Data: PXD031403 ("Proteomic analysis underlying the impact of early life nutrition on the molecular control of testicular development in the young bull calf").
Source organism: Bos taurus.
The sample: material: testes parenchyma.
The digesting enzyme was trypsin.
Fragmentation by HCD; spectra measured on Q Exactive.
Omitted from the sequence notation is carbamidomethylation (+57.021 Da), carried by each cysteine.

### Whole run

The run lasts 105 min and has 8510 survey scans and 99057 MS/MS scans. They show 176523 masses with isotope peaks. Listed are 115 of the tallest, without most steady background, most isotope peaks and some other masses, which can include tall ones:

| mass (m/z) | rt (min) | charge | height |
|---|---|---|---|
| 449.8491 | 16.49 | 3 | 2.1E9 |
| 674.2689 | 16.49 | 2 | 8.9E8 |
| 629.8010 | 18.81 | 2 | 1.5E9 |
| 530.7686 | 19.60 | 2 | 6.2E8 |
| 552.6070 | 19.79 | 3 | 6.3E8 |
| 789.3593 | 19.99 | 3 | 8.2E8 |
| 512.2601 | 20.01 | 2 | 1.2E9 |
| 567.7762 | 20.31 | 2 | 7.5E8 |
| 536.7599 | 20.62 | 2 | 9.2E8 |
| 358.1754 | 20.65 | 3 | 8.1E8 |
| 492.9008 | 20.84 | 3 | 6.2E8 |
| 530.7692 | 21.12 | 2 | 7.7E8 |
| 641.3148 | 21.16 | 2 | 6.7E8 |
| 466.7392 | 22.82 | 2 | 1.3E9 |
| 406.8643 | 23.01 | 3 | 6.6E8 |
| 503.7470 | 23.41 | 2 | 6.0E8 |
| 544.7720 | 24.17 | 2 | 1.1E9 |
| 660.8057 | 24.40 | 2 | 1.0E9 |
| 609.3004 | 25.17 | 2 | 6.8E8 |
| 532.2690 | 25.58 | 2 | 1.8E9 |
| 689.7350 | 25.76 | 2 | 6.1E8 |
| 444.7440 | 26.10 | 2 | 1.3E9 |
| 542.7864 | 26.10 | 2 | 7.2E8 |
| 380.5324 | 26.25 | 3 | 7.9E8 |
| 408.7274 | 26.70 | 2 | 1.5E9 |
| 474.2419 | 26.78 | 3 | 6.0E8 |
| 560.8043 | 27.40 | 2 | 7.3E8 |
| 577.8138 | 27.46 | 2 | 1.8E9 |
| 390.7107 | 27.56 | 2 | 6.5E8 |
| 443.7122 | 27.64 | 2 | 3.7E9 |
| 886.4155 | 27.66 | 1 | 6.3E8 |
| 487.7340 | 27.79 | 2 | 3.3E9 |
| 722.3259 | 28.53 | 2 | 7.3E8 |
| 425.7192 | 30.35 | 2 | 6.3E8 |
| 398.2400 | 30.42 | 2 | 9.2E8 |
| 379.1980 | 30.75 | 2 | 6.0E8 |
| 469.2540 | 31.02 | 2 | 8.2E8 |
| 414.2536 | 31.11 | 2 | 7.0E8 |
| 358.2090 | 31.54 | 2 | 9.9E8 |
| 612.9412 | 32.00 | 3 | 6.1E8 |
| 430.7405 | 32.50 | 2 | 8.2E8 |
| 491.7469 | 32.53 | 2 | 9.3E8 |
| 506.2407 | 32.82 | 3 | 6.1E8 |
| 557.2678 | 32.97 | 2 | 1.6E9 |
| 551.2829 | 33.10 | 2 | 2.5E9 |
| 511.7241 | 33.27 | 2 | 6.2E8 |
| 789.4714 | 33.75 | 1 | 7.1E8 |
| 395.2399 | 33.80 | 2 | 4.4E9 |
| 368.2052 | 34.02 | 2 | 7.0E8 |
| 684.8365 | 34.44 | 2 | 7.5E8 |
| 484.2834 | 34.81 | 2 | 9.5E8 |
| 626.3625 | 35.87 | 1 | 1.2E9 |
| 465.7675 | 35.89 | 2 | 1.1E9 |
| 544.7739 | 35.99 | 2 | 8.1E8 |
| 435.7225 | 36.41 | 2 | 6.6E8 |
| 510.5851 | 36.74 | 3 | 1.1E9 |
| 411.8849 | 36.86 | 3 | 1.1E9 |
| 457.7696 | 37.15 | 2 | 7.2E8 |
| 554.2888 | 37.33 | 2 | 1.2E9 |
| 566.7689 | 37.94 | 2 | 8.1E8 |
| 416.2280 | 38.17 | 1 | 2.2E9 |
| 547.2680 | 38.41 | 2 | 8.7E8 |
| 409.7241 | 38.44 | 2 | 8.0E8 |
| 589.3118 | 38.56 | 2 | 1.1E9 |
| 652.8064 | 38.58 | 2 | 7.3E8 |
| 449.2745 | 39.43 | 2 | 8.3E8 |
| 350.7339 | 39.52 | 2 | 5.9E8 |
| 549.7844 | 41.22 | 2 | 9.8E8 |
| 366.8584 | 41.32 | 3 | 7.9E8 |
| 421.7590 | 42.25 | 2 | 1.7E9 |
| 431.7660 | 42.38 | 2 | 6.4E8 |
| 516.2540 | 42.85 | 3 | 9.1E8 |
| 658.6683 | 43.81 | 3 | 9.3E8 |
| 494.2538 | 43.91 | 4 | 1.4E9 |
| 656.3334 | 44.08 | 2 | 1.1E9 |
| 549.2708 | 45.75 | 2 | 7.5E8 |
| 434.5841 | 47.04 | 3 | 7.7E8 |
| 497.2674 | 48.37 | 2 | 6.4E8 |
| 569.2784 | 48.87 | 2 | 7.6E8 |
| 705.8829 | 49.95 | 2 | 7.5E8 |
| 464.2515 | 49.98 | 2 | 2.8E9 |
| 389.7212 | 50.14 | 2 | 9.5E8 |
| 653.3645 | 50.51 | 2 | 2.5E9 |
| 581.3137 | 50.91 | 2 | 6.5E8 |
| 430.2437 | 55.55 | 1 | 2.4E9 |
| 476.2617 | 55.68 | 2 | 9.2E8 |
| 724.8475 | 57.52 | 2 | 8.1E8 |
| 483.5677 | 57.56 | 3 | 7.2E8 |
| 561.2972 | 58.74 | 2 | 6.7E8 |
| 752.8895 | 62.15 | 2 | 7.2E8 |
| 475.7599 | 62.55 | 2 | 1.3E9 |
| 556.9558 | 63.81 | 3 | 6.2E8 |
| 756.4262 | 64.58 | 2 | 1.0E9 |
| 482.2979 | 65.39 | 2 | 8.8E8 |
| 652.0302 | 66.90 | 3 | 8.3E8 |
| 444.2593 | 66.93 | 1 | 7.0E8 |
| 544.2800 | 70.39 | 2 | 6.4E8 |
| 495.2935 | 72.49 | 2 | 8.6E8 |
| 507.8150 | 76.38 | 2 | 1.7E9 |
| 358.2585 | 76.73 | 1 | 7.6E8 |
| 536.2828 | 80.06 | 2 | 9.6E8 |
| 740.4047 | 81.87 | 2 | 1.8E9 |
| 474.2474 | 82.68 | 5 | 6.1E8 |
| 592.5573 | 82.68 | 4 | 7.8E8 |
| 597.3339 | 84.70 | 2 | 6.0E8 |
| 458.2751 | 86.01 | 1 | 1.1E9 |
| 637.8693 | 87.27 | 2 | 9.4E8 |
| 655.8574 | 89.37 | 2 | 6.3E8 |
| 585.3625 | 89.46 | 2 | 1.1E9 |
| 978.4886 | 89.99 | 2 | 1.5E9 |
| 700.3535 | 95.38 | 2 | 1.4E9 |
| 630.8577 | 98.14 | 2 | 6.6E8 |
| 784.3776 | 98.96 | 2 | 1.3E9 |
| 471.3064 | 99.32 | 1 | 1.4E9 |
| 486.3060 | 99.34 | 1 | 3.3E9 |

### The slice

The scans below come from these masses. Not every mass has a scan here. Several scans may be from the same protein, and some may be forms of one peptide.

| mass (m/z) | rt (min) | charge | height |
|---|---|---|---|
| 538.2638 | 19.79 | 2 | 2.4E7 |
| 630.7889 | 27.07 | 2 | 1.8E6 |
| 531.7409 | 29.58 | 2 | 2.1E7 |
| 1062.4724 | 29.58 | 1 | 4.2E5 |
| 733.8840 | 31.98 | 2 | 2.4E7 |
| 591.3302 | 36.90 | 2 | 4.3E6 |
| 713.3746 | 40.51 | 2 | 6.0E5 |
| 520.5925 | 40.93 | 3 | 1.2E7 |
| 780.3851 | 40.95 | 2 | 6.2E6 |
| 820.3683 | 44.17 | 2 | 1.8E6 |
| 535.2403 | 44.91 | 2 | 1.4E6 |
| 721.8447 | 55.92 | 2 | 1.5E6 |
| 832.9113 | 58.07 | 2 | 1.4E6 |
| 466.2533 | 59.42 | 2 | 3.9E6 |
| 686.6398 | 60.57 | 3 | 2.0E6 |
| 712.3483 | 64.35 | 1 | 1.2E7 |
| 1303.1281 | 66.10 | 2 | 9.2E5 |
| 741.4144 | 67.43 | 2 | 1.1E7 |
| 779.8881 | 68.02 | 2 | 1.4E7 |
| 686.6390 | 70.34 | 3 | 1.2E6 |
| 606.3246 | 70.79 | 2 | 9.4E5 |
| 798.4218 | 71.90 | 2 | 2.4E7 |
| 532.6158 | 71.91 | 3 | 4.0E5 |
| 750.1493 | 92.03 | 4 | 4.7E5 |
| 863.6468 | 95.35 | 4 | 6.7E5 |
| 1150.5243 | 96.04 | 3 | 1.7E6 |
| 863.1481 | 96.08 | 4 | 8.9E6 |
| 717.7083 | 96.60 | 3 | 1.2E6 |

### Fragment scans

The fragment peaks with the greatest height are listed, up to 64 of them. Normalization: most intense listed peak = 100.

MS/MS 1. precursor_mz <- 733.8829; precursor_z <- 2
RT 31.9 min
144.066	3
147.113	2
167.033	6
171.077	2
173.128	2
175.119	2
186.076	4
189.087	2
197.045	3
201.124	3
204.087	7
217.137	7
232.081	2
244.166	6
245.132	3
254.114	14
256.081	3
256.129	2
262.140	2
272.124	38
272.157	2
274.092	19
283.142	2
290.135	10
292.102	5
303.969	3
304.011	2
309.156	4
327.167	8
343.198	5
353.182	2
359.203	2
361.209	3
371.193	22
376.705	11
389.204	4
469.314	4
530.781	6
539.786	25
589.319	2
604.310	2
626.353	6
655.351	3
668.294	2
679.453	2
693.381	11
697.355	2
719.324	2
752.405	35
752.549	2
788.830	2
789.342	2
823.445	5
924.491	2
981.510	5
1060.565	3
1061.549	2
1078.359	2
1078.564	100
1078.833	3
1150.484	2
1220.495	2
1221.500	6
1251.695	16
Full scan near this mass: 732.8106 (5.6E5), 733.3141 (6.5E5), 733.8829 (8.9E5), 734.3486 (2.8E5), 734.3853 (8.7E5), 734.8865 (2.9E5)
Peak annotations:
mz,ion
171.077,b2-18
173.128,int(TV-28)
175.119,y1
189.087,b2
201.124,int(TV)
256.129,int(PGT)
262.140,a3
272.124,b3-18
290.135,b3
327.167,int(PGTA)
359.203,y3
361.209,a4
371.193,b4-18
376.705,y8^2
389.204,b4
530.781,y12-18^2
539.786,y12^2
589.319,y13^2
655.351,y7
697.355,b8-18
752.405,y8
823.445,y9
924.491,y10
981.510,y11
1078.564,y12
Likeliest peptide: STTVPGTAPPAGAPSR
Chance of being right: 0.99
Source protein: Microtubule-associated protein 4 (MAP4, P36225)

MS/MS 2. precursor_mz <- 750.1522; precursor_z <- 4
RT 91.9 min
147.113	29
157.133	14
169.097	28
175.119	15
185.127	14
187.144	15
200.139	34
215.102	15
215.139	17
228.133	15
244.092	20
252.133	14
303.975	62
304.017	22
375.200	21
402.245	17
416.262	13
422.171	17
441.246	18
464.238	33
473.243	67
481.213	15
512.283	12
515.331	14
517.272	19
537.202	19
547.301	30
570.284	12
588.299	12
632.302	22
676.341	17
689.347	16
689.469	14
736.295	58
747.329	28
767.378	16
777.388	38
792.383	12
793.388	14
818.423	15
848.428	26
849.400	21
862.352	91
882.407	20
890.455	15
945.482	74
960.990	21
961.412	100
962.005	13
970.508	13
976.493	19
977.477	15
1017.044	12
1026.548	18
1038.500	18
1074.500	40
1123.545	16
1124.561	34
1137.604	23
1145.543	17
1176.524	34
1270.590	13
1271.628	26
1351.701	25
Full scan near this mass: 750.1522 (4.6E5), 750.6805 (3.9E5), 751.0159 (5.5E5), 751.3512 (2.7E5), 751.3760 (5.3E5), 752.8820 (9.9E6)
Peak annotations:
mz,ion
175.119,y1
215.102,b2
416.262,y4
464.238,y9-18^2
473.243,y9^2
547.301,y5
676.341,y6
777.388,y7
848.428,y8
945.482,y9
960.990,b18-18^2
1026.548,b19^2
1351.701,b12
Likeliest peptide: DVAPRQEIEVTLGKDTVSLPATEMALGR as its M+1 isotope
Chance of being right: 0.90
Source protein: Microtubule-associated protein 4 (MAP4, P36225)

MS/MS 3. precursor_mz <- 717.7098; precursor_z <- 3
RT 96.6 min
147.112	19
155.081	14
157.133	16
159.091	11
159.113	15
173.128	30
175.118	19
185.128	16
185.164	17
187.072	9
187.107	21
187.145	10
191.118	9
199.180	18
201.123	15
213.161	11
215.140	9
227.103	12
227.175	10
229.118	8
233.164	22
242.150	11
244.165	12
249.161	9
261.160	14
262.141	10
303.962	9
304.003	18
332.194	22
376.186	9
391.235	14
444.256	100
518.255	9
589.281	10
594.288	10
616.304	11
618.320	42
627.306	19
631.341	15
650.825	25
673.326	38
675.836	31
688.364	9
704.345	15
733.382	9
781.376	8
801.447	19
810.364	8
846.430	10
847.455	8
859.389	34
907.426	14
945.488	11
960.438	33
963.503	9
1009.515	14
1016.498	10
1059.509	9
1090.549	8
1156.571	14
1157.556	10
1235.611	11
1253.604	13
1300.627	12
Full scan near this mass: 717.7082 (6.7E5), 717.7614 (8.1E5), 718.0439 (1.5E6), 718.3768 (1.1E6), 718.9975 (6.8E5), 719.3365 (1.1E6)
Peak annotations:
mz,ion
155.081,int(GP)
157.133,a2
173.128,int(VT-28)
175.118,y1
185.128,b2
187.072,int(DA)
201.123,int(VT)
229.118,int(LD)
233.164,int(LF-28)
242.150,int(ALG)
261.160,int(LF)
332.194,b3
376.186,int(FLD)
391.235,int(PPPV)
444.256,y4
616.304,y6
627.306,y13^2
631.341,b6
673.326,y7
675.836,y14^2
704.345,y15^2
801.447,b8
859.389,y9
960.438,y10
1059.509,y11
1235.611,y13-18
1253.604,y13
Likeliest peptide: ALFLDALGPPPVTGEGGDP[+15.9949]GVR
Chance of being right: 0.70
Source protein: Inhibin alpha chain (INHA, P07994), if the peptide is right

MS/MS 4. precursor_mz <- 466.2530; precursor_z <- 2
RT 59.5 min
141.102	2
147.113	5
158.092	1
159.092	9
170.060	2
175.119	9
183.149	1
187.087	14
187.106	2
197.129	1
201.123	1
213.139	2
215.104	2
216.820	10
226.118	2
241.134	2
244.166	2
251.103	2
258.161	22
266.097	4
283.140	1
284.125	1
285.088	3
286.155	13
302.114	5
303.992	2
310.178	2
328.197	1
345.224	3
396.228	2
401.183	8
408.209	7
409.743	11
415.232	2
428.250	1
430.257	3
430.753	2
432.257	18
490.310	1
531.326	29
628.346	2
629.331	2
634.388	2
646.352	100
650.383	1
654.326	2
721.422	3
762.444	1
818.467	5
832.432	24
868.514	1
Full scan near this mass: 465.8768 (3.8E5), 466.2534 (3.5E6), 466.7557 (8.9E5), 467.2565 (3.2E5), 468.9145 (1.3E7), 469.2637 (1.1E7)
Peak annotations: none
Likeliest peptide: no reliable match

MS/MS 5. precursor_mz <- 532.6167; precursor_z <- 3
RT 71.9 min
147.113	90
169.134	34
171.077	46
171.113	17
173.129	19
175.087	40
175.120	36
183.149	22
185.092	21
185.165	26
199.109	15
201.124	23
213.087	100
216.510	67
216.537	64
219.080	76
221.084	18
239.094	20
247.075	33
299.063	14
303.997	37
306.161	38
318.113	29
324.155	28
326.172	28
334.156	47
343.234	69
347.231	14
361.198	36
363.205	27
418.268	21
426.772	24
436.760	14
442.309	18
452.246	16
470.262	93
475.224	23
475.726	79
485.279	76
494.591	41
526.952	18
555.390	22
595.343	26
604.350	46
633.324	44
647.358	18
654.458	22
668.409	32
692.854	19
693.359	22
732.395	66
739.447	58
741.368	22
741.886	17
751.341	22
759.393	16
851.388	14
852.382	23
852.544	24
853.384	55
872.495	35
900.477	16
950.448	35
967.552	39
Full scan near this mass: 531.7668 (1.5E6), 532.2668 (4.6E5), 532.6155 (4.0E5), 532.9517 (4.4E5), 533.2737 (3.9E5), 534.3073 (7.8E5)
Peak annotations:
mz,ion
147.113,y1
219.080,a2
247.075,b2
318.113,b3
324.155,int(PPE)
343.234,y3
442.309,y4
555.390,y5
595.343,y11-18^2
604.350,y11^2
654.458,y6
732.395,y14-17^2
Likeliest peptide: DMAAPPETEVIVPVK
Chance of being right: 0.99
Source protein: Microtubule-associated protein 4 (MAP4, P36225)

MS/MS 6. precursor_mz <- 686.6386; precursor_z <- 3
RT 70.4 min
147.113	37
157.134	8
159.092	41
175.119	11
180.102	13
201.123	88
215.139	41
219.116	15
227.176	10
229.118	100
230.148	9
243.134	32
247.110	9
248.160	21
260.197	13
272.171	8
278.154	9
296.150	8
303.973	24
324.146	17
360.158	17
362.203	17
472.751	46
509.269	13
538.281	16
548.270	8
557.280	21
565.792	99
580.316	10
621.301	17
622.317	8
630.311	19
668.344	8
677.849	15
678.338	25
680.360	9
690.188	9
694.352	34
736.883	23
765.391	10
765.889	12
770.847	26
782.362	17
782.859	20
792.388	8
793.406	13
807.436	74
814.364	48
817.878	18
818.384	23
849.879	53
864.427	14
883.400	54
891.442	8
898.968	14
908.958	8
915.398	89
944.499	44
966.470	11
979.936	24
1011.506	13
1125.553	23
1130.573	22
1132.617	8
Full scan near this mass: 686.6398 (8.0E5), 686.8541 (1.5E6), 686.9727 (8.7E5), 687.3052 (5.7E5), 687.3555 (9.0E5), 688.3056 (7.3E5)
Peak annotations:
mz,ion
147.113,y1
201.123,a2
229.118,b2
278.154,y2
360.158,b3
770.847,y13^2
782.362,y14-64^2
782.859,y14-64^2 M+1
814.364,y14^2
817.878,y15-64^2
818.384,y15-64^2 M+1
849.879,y15^2
883.400,y16-64^2
915.398,y16^2
Likeliest peptide: VEMASGEERAEALEM[+15.9949]MMK
Chance of being right: 0.55
Competing matches: VEMASGEERAEALEMM[+15.9949]MK (confidence 0.30)
Positional isomers that this scan does not fully resolve.
Source protein: Microtubule-associated protein 4 (MAP4, P36225)

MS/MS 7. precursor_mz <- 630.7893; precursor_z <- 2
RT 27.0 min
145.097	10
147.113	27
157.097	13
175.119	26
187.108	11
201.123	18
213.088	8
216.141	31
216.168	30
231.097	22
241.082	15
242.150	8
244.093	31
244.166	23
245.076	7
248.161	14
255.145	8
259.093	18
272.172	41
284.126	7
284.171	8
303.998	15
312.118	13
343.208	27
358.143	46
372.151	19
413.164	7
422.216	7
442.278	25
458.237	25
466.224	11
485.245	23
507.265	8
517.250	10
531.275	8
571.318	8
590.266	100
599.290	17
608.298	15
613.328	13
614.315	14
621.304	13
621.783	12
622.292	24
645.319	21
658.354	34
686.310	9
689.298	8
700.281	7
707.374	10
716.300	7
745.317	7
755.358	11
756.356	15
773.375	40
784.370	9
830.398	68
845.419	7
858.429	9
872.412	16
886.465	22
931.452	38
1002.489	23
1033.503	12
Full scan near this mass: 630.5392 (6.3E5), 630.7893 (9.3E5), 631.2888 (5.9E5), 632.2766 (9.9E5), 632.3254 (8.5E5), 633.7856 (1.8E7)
Peak annotations:
mz,ion
175.119,y1
231.097,a2
241.082,b2-18
255.145,y2-17
259.093,b2
272.172,y2
312.118,b3-18
413.164,b4-18
442.278,y4
466.224,y9^2
571.318,y5
621.783,p-18^2
658.354,y6
755.358,y7-18
756.356,y7-17
773.375,y7
830.398,y8
931.452,y9
1002.489,y10
Likeliest peptide: EEATGDSEGLPR
Chance of being right: 0.99
Source protein: DNA excision repair protein ERCC-5 (ERCC5, Q3B7N6)

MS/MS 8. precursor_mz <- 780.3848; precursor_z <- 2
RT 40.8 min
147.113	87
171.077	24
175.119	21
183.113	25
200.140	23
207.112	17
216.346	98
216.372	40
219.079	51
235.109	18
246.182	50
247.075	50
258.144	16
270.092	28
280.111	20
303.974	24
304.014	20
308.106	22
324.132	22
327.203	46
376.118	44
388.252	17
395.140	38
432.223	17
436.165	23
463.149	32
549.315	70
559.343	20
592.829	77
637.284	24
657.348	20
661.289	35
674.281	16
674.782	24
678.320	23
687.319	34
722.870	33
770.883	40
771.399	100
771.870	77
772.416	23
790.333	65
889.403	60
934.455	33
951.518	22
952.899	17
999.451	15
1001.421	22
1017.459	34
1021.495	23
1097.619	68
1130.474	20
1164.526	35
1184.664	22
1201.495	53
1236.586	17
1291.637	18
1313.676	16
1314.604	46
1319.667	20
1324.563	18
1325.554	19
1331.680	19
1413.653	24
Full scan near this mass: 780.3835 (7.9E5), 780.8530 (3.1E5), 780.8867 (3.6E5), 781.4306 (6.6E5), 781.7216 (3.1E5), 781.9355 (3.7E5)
Peak annotations:
mz,ion
147.113,y1
219.079,a2
246.182,y2
247.075,b2
327.203,int(PTK)
376.118,b3
463.149,b4
549.315,y10^2
559.343,y5
592.829,y11^2
657.348,y12^2
722.870,y13^2
771.870,p-17^2
1001.421,b9
1097.619,y10
1130.474,b10
1184.664,y11
1201.495,b11
1313.676,y12
1314.604,b12
1413.653,b13
Likeliest peptide: DMESPTKPDEALVK
Chance of being right: 0.99
Source protein: Microtubule-associated protein 4 (MAP4, P36225)

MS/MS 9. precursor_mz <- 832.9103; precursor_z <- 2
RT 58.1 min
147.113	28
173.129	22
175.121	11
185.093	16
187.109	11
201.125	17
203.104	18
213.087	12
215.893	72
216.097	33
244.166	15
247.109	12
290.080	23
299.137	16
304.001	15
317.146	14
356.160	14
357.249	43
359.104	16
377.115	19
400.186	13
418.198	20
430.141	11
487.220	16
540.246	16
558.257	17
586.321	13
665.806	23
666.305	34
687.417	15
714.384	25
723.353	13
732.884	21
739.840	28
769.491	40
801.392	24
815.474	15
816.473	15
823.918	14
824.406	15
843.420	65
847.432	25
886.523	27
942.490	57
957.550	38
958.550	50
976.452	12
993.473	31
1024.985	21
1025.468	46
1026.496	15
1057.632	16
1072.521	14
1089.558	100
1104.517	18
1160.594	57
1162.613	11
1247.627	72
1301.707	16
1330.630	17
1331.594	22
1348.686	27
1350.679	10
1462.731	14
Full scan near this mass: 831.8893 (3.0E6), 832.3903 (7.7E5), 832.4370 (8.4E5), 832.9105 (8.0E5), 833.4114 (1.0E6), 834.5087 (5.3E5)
Peak annotations:
mz,ion
147.113,y1
185.093,b2-18
203.104,b2
213.087,int(DP)
216.097,int(TN)
299.137,b3-18
317.146,b3
357.249,y3
400.186,b4-18
418.198,b4
487.220,b5-18
558.257,b6-18
586.321,y5
714.384,y6
723.353,y13-17^2
824.406,p-17^2
843.420,y7
942.490,y8
1072.521,y9-17
1089.558,y9
1160.594,y10
1247.627,y11
1348.686,y12
1462.731,y13
Likeliest peptide: TTNTSAFVEQNDPLK
Chance of being right: 0.99
Source protein: a variant or close relative of Microtubule-associated protein 4 (MAP4, P36225)

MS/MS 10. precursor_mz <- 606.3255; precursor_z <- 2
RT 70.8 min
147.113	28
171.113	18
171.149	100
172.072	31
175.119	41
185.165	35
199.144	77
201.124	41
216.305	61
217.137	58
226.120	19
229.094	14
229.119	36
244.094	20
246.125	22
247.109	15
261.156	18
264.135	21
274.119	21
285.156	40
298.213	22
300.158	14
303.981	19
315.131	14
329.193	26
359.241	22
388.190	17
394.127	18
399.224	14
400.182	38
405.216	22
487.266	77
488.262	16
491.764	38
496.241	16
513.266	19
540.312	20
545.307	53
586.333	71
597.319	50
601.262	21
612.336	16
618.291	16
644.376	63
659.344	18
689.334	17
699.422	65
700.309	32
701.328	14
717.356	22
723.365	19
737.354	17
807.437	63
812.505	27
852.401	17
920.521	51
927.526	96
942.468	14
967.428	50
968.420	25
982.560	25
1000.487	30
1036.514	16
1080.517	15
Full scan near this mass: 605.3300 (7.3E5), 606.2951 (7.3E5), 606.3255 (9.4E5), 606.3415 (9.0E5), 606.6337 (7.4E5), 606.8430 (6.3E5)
Peak annotations:
mz,ion
175.119,y1
264.135,a2
274.119,b2-18
300.158,int(ADL)
359.241,y3
388.190,b3-17
399.224,int(VADL)
405.216,b3
545.307,y5
597.319,p-18^2
644.376,y6
807.437,y7
920.521,y8
Likeliest peptide: QYLYVADLAR
Chance of being right: 0.99
Source protein: SID1 transmembrane family member 2 (SIDT2, F1MVZ5)
Further peaks fit a co-eluting peptide: NGIDILVGTPGR/2 at m/z 606.34, with b2 172.072, b3 285.156, y3 329.193, b4 400.182, y5 487.266, b5 513.266, y6 586.333, y7 699.422, y8 812.505, y9 927.526

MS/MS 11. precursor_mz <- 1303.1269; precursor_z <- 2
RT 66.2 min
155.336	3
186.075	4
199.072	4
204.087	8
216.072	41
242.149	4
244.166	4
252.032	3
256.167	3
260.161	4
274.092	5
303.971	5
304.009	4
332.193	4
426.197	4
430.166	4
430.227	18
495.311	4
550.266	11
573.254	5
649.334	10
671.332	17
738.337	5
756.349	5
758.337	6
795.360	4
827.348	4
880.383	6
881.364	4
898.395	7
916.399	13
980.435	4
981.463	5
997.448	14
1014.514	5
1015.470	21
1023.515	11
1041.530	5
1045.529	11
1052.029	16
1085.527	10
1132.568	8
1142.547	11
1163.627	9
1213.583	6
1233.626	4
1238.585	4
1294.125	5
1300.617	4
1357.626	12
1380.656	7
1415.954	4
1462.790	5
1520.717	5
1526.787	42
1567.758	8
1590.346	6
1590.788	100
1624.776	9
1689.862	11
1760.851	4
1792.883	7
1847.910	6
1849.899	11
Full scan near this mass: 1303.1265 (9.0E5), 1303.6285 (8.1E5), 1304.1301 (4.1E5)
Peak annotations:
mz,ion
242.149,int(LQ)
332.193,y3
426.197,b4-18
550.266,y5
573.254,b5
649.334,y6
758.337,b7
827.348,b8-18
898.395,b9-18
916.399,b9
997.448,b10-18
1015.470,b10
1045.529,y10
1132.568,y11
1233.626,y12
1294.125,p-18^2
1380.656,y13
1526.787,y15-64
1590.788,y15
1689.862,y16
1847.910,y18
Likeliest peptide: SLQDEGQSAVPLM[+15.9949]TSPEAVVAM[+15.9949]GQK
Chance of being right: 0.90
Source protein: Microtubule-associated protein 4 (MAP4, P36225)

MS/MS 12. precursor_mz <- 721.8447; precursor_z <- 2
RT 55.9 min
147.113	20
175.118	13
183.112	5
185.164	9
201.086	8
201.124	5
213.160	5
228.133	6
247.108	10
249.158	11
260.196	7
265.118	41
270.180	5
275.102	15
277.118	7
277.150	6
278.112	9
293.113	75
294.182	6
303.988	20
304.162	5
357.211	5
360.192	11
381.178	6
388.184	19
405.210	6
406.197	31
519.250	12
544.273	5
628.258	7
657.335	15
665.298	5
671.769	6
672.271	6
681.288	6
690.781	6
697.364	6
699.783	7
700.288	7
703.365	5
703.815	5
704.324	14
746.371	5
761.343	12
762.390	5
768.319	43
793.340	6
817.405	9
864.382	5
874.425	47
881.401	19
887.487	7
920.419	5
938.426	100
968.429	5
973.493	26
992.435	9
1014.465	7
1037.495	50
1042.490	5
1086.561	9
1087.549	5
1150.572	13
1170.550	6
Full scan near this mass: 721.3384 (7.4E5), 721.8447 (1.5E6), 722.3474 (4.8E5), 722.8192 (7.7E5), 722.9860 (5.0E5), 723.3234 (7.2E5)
Peak annotations:
mz,ion
175.118,y1
183.112,int(LS-18)
185.164,int(IV-28)
201.124,int(LS)
213.160,int(IV)
265.118,a2
270.180,int(IVG)
275.102,b2-18
293.113,b2
304.162,y2
357.211,int(VGLS)
388.184,b3-18
405.210,y3
406.197,b3
519.250,y9^2
544.273,b5-18
681.288,y5
704.324,y6-64
768.319,y6
817.405,y7-64
864.382,y7-17
874.425,y8-64
881.401,y7
920.419,y8-18
938.426,y8
973.493,y9-64
1037.495,y9
1150.572,y10
Likeliest peptide: EYIVGLSM[+15.9949]ETER
Chance of being right: 0.99
Source protein: Coatomer subunit alpha (COPA, Q27954)

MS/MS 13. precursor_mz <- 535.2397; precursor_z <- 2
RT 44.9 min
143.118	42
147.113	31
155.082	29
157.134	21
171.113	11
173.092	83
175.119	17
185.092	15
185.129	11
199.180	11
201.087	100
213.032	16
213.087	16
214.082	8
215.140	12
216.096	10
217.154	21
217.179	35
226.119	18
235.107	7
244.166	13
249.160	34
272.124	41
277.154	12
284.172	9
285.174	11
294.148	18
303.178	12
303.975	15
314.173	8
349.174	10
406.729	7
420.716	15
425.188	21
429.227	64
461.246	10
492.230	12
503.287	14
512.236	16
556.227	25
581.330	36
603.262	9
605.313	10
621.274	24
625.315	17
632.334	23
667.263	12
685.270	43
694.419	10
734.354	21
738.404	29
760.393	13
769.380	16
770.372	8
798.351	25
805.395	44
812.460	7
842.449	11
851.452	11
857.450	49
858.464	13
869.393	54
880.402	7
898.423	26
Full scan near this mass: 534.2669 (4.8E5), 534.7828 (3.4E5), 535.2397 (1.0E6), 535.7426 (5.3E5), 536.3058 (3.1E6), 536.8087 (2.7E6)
Peak annotations:
mz,ion
147.113,y1
173.092,a2
201.087,b2
272.124,b3
294.148,y2
314.173,int(EAL)
425.188,y3
492.230,y4-64
556.227,y4
621.274,y5-64
667.263,y5-18
685.270,y5
734.354,y6-64
798.351,y6
805.395,y7-64
869.393,y7
Likeliest peptide: AEALEMMM[+15.9949]K
Chance of being right: 0.95
Source protein: Microtubule-associated protein 4 (MAP4, P36225)

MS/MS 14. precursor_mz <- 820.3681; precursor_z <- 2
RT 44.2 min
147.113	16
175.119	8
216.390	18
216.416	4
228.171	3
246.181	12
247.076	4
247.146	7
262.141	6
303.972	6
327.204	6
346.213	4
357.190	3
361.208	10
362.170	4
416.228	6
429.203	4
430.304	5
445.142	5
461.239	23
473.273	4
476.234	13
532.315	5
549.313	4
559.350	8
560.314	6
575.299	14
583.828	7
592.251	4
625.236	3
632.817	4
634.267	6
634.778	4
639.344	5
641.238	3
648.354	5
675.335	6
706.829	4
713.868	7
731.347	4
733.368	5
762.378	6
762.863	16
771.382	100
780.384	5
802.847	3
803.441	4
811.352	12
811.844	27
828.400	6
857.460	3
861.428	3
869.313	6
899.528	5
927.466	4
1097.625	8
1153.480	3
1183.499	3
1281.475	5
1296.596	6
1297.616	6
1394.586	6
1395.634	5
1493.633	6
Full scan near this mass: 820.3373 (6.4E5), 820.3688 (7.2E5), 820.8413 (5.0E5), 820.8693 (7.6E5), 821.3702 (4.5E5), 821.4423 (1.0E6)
Relative to scan 8, this peptide measures about 79.97 Da heavier. Recurring here: scan 8's b2, y1, y2, y5, y10 and y10^2. Shifted by that mass, divided by the ion's charge: scan 8's b11 to 1281.475, b13 to 1493.633, y11^2 to 632.817, y13^2 to 762.863.
Peak annotations:
mz,ion
147.113,y1
228.171,y2-18
246.181,y2
247.076,b2
327.204,int(PTK)
429.203,int(DEAL)
430.304,y4
445.142,b4-98
549.313,y10^2
559.350,y5
583.828,y11-98^2
592.251,b11-98^2
632.817,y11^2
641.238,b11^2
648.354,y12-98^2
713.868,y13-98^2
762.863,y13^2
771.382,p-98^2
811.352,p-18^2
811.844,p-17^2
869.313,b7
899.528,y8
1097.625,y10
1183.499,b11-98
1281.475,b11
1296.596,b12-98
1395.634,b13-98
1493.633,b13
Likeliest peptide: DMES[+79.9663]PTKPDEALVK
Chance of being right: 0.99
Source protein: Microtubule-associated protein 4 (MAP4, P36225)

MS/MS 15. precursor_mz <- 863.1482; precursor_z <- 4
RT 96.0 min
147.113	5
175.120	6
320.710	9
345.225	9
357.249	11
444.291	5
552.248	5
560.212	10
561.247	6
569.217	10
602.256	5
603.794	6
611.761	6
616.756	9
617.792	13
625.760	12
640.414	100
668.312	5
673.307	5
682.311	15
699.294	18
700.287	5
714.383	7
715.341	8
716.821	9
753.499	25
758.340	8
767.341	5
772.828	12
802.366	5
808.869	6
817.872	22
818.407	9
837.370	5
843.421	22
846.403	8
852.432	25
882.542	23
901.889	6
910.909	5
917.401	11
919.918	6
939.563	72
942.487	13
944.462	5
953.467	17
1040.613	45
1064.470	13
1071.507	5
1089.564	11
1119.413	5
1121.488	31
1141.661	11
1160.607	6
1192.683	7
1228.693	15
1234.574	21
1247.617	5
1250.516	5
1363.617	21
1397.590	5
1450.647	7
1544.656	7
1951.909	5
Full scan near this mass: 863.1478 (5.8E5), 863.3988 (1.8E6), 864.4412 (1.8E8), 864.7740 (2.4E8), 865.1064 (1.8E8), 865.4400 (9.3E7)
Relative to scan 9, the neutral mass is about 1784.76 Da heavier. The peaks in common include that scan's y1, y3, y6, y7, y8, y9, y10 and y11.
Peak annotations:
mz,ion
147.113,y1
357.249,y3
560.212,b10-18^2
569.217,b10^2
616.756,b11-18^2
625.760,b11^2
699.294,b12^2
714.383,y6
772.828,b13^2
843.421,y7
852.432,y16-18^2
942.487,y8
944.462,y18-18^2
953.467,y18^2
1089.564,y9
1119.413,b10-18
1160.607,y10
1247.617,y11
1250.516,b11
1397.590,b12
1544.656,b13
Likeliest peptide: MHHDDGLEDSLFFPSGTTNTSAFVEQNDPLK
Chance of being right: 0.90
Source protein: a variant or close relative of Microtubule-associated protein 4 (MAP4, P36225)

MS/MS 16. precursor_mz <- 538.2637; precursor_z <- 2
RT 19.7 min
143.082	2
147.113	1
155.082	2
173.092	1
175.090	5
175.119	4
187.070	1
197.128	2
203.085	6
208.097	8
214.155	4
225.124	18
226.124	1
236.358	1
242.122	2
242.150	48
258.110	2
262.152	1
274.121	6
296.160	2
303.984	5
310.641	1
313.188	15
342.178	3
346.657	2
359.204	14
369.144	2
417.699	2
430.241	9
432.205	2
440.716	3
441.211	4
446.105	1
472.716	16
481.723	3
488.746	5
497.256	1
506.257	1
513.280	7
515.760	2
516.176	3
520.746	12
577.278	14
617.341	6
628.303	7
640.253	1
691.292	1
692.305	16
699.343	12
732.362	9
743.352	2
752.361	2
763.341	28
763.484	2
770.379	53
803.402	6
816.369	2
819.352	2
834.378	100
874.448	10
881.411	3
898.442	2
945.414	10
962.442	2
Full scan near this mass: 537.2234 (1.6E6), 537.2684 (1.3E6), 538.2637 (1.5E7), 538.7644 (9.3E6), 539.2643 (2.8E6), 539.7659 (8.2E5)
Peak annotations:
mz,ion
143.082,int(AA)
175.119,y1
187.070,int(AD)
214.155,a2
225.124,b2-17
242.150,b2
258.110,int(AAD)
262.152,y2
296.160,b3-17
313.188,b3
342.178,y3-17
346.657,y6^2
359.204,y3
430.241,y4
472.716,y9-18^2
481.723,y9^2
513.280,y5-64
577.278,y5
628.303,y6-64
692.305,y6
699.343,y7-64
763.341,y7
770.379,y8-64
816.369,y8-18
834.378,y8
898.442,y9-64
945.414,y9-17
962.442,y9
Likeliest peptide: LQAADM[+15.9949]APSR
Chance of being right: 0.99
Source protein: Microtubule-associated protein 4 (MAP4, P36225)

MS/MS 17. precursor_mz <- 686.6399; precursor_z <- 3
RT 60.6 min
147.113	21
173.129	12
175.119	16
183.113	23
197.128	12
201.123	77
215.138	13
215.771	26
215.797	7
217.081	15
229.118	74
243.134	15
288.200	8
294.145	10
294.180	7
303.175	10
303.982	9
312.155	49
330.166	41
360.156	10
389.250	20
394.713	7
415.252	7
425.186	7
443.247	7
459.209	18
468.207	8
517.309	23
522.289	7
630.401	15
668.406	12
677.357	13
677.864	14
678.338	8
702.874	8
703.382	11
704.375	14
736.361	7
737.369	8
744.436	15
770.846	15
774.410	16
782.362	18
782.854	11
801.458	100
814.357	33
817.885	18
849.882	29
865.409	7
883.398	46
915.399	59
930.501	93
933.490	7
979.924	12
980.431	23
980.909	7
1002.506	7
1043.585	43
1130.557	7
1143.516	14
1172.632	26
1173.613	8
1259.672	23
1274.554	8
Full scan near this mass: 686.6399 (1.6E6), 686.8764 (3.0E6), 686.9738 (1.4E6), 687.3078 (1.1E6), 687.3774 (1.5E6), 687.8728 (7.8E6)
Compared with scan 13, this peptide measures about 988.43 Da heavier. The peaks in common include that scan's y1, y2 and y3.
Peak annotations:
mz,ion
147.113,y1
201.123,a2
229.118,b2
294.145,y2
360.156,b3
425.186,y3
770.846,y13^2
782.362,y14-64^2
814.357,y14^2
849.882,y15^2
883.398,y16-64^2
915.399,y16^2
979.924,y17^2
980.431,y8-18
Likeliest peptide: VEMASGEERAEALEMMM[+15.9949]K
Chance of being right: 0.75
Competing matches: VEMASGEERAEALEMM[+15.9949]MK (confidence 0.10)
Positional isomers that this scan does not fully resolve.
Source protein: Microtubule-associated protein 4 (MAP4, P36225)
Further peaks fit a co-eluting peptide: ISELEGNLQTLR/2 at m/z 686.88, with y1 175.119, y2 288.200, b3 330.166, y3 389.250, b4 443.247, y4 517.309, y6 744.436, y7 801.458, y8 930.501, y9 1043.585, y10 1172.632

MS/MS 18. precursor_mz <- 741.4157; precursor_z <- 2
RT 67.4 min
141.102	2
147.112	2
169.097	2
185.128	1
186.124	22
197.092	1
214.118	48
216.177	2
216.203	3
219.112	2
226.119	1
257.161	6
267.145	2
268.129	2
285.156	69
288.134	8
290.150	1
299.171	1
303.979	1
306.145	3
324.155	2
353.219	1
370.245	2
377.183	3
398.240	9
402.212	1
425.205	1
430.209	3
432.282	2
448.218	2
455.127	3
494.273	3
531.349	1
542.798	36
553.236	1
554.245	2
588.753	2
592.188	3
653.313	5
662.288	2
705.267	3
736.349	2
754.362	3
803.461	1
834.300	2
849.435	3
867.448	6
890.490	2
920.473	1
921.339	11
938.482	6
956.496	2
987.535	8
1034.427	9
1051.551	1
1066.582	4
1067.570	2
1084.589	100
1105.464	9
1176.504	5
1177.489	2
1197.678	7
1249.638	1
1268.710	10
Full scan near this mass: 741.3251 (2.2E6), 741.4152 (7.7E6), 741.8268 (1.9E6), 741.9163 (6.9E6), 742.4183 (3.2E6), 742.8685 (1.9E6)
Peak annotations:
mz,ion
147.112,y1
185.128,int(AL)
186.124,a2
197.092,b2-17
214.118,b2
257.161,a3
267.145,b3-18
268.129,b3-17
285.156,b3
306.145,int(PPE-18)
324.155,int(PPE)
370.245,a4
398.240,b4
425.205,int(PPET)
432.282,y4
494.273,y9^2
531.349,y5
542.798,y10^2
554.245,int(PPETE)
653.313,int(PPETEV)
890.490,y8
987.535,y9
1066.582,y10-18
1067.570,y10-17
1084.589,y10
1197.678,y11
1268.710,y12
Likeliest peptide: NVALPPETEVTLAK
Chance of being right: 0.99
Source protein: Microtubule-associated protein 4 (MAP4, P36225)

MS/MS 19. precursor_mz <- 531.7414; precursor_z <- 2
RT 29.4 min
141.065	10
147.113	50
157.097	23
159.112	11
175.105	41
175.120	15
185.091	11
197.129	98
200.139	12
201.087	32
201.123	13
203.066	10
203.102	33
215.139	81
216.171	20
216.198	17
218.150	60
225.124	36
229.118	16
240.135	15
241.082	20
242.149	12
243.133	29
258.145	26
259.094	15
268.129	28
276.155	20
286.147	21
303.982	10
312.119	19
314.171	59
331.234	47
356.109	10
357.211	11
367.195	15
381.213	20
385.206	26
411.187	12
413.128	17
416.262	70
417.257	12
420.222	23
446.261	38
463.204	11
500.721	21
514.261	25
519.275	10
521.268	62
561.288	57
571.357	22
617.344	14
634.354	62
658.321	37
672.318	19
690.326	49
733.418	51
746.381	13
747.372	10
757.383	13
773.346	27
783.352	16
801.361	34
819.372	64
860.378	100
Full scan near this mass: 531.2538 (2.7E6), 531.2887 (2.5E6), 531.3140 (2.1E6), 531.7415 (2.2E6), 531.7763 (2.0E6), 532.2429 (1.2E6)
Peak annotations:
mz,ion
147.113,y1
175.105,a2
185.091,b2-18
203.102,b2
381.213,y3
658.321,y6
773.346,y7
860.378,y8
Likeliest peptide: TTSDGGYSFK
Chance of being right: 0.99
Source protein: Inhibin alpha chain (INHA, P07994)

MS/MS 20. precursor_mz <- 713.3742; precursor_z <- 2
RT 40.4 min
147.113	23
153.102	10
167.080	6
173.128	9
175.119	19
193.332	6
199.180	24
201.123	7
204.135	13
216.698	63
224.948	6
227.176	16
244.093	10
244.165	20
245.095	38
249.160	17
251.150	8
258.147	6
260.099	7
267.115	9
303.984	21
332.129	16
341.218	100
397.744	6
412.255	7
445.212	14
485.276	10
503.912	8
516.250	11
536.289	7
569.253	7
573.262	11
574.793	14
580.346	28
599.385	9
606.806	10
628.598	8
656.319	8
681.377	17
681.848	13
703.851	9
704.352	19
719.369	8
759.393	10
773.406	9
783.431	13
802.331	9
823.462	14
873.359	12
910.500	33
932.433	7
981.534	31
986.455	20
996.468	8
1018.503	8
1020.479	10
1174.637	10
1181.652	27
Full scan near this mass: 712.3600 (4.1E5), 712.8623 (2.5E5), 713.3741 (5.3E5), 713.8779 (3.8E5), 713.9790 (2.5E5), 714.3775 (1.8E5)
Peak annotations:
mz,ion
147.113,y1
173.128,int(SL-28)
201.123,int(SL)
244.165,y2
245.095,b2
332.129,b3
341.218,y3
412.255,y4
445.212,b4
516.250,b5
580.346,y6
681.377,p-64^2
823.462,y9
910.500,y10
981.534,y11
1181.652,y13
Likeliest peptide: PM[+15.9949]SLASGSVPAAPPK
Chance of being right: 0.75
Competing matches: P[+15.9949]MSLASGSVPAAPPK (confidence 0.25)
Positional isomers that this scan does not fully resolve.
Source protein: Microtubule-associated protein 4 (MAP4, P36225)

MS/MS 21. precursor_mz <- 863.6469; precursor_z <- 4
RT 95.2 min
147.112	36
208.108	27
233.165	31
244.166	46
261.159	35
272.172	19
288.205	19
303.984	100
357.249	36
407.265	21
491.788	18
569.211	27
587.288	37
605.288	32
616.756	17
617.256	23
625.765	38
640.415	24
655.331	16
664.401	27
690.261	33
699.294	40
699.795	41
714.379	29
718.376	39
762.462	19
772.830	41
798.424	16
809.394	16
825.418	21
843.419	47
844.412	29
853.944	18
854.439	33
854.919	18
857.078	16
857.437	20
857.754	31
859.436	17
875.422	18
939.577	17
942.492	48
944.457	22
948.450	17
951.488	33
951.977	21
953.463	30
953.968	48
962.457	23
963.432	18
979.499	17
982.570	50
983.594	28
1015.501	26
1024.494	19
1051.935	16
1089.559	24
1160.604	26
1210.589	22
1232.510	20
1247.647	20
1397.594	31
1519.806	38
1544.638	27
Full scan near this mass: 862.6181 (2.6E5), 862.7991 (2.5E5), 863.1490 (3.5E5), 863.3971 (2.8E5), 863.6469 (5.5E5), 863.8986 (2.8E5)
Peak annotations:
mz,ion
147.112,y1
357.249,y3
569.211,b10^2
616.756,b11-18^2
617.256,b11-18^2 M+1
625.765,b11^2
699.294,b12^2
699.795,b12^2 M+1
714.379,y6
772.830,b13^2
825.418,y7-18
843.419,y7
942.492,y8
944.457,y18-18^2
953.463,y18^2
953.968,y18^2 M+1
1089.559,y9
1160.604,y10
1232.510,b11-18
1247.647,y11
1397.594,b12
1544.638,b13
Likeliest peptide: MHHDDGLEDSLFFPSGTTNTSAFVEQNDPLK as its M+2 isotope
Chance of being right: 0.85
Source protein: a variant or close relative of Microtubule-associated protein 4 (MAP4, P36225)

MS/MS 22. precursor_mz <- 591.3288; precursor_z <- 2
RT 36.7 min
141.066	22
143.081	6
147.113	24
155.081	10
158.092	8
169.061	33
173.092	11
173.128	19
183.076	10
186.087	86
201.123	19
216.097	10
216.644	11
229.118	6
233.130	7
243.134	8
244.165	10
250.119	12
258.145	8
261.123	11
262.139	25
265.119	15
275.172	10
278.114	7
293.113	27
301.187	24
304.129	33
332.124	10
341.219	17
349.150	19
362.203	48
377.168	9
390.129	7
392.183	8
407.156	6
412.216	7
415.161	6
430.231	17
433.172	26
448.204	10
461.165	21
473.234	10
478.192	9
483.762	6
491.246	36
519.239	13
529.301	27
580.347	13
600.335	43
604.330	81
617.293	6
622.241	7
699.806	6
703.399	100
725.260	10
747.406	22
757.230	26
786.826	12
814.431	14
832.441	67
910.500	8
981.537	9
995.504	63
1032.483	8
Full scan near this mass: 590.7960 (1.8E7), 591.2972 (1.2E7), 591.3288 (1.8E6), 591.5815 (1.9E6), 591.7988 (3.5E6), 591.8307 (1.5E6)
Peak annotations:
mz,ion
147.113,y1
173.128,a2
201.123,b2
244.165,y2
341.219,y3
580.347,y6
910.500,y10
981.537,y11
Likeliest peptide: SLASGSVPAAPPK
Chance of being right: 0.65
Source protein: Microtubule-associated protein 4 (MAP4, P36225), if the peptide is right

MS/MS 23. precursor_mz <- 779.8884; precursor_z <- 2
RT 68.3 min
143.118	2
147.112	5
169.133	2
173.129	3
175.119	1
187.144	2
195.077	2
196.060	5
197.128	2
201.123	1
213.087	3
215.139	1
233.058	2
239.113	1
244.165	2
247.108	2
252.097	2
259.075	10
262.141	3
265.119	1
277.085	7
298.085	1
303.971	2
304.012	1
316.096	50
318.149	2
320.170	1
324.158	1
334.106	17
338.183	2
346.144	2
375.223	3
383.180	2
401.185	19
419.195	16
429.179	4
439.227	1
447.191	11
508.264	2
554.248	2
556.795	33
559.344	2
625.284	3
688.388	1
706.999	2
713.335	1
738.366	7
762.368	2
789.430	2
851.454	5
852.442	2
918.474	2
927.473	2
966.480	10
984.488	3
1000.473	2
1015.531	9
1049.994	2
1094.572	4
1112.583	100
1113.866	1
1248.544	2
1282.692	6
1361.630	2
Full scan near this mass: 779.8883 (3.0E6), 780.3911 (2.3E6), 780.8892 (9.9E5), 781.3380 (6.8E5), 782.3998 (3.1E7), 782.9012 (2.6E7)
Peak annotations:
mz,ion
147.112,y1
213.087,b2-64
259.075,b2-18
262.141,y2
277.085,b2
316.096,b3-18
318.149,int(M[+15.9949]GL)
324.158,int(PPE)
334.106,b3
375.223,y3
419.195,a4
429.179,b4-18
447.191,b4
508.264,y9^2
554.248,int(PPETE)
556.795,y10^2
559.344,y5
625.284,int(PPETEA)
688.388,y6
789.430,y7
918.474,y8
1015.531,y9
1094.572,y10-18
1112.583,y10
1282.692,y12
Likeliest peptide: EM[+15.9949]GLPPETEAILDK
Chance of being right: 0.99
Source protein: Microtubule-associated protein 4 (MAP4, P36225)

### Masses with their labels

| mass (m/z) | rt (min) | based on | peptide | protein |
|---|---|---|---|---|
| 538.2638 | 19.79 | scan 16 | LQAADM[+15.9949]APSR | MAP4 |
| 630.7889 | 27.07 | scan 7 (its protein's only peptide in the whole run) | EEATGDSEGLPR | ERCC5 (rests on one peptide) |
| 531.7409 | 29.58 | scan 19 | TTSDGGYSFK | INHA |
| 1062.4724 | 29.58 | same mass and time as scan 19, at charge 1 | TTSDGGYSFK | INHA |
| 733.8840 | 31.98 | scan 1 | STTVPGTAPPAGAPSR | MAP4 |
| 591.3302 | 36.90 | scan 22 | SLASGSVPAAPPK (uncertain) | MAP4, if the peptide is right |
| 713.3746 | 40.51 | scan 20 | PM[+15.9949]SLASGSVPAAPPK (site uncertain) | MAP4 |
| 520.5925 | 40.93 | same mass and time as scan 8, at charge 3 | DMESPTKPDEALVK | MAP4 |
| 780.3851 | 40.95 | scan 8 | DMESPTKPDEALVK | MAP4 |
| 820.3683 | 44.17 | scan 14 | DMES[+79.9663]PTKPDEALVK | MAP4 |
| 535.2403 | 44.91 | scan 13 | AEALEMMM[+15.9949]K | MAP4 |
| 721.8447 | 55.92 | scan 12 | EYIVGLSM[+15.9949]ETER | COPA |
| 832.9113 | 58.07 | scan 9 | TTNTSAFVEQNDPLK | a variant or close relative of MAP4 |
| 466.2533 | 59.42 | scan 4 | unknown | - |
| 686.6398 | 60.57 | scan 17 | VEMASGEERAEALEMMM[+15.9949]K (site uncertain) | MAP4 |
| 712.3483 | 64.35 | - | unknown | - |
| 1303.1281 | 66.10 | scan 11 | SLQDEGQSAVPLM[+15.9949]TSPEAVVAM[+15.9949]GQK | MAP4 |
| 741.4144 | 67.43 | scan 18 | NVALPPETEVTLAK | MAP4 |
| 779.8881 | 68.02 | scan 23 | EM[+15.9949]GLPPETEAILDK | MAP4 |
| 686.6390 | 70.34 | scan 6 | VEMASGEERAEALEM[+15.9949]MMK (site uncertain) | MAP4 |
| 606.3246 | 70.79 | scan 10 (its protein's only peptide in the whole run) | QYLYVADLAR | SIDT2 (rests on one peptide) |
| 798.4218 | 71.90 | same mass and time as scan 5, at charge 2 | DMAAPPETEVIVPVK | MAP4 |
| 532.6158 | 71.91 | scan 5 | DMAAPPETEVIVPVK | MAP4 |
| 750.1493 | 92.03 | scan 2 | DVAPRQEIEVTLGKDTVSLPATEMALGR as its M+1 isotope | MAP4 |
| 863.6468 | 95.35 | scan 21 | MHHDDGLEDSLFFPSGTTNTSAFVEQNDPLK as its M+2 isotope | a variant or close relative of MAP4 |
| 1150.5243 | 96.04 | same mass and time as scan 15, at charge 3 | MHHDDGLEDSLFFPSGTTNTSAFVEQNDPLK | a variant or close relative of MAP4 |
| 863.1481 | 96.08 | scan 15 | MHHDDGLEDSLFFPSGTTNTSAFVEQNDPLK | a variant or close relative of MAP4 |
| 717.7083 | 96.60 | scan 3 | ALFLDALGPPPVTGEGGDP[+15.9949]GVR (uncertain) | INHA, if the peptide is right |

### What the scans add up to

- Scans 1, 2, 5, 6, 8, 9, 11, 13, 14, 15, 16, 17, 18, 20, 21 and 23: 13 peptides of Microtubule-associated protein 4 (MAP4, P36225) or of its close relatives. Scan 22 may belong here too.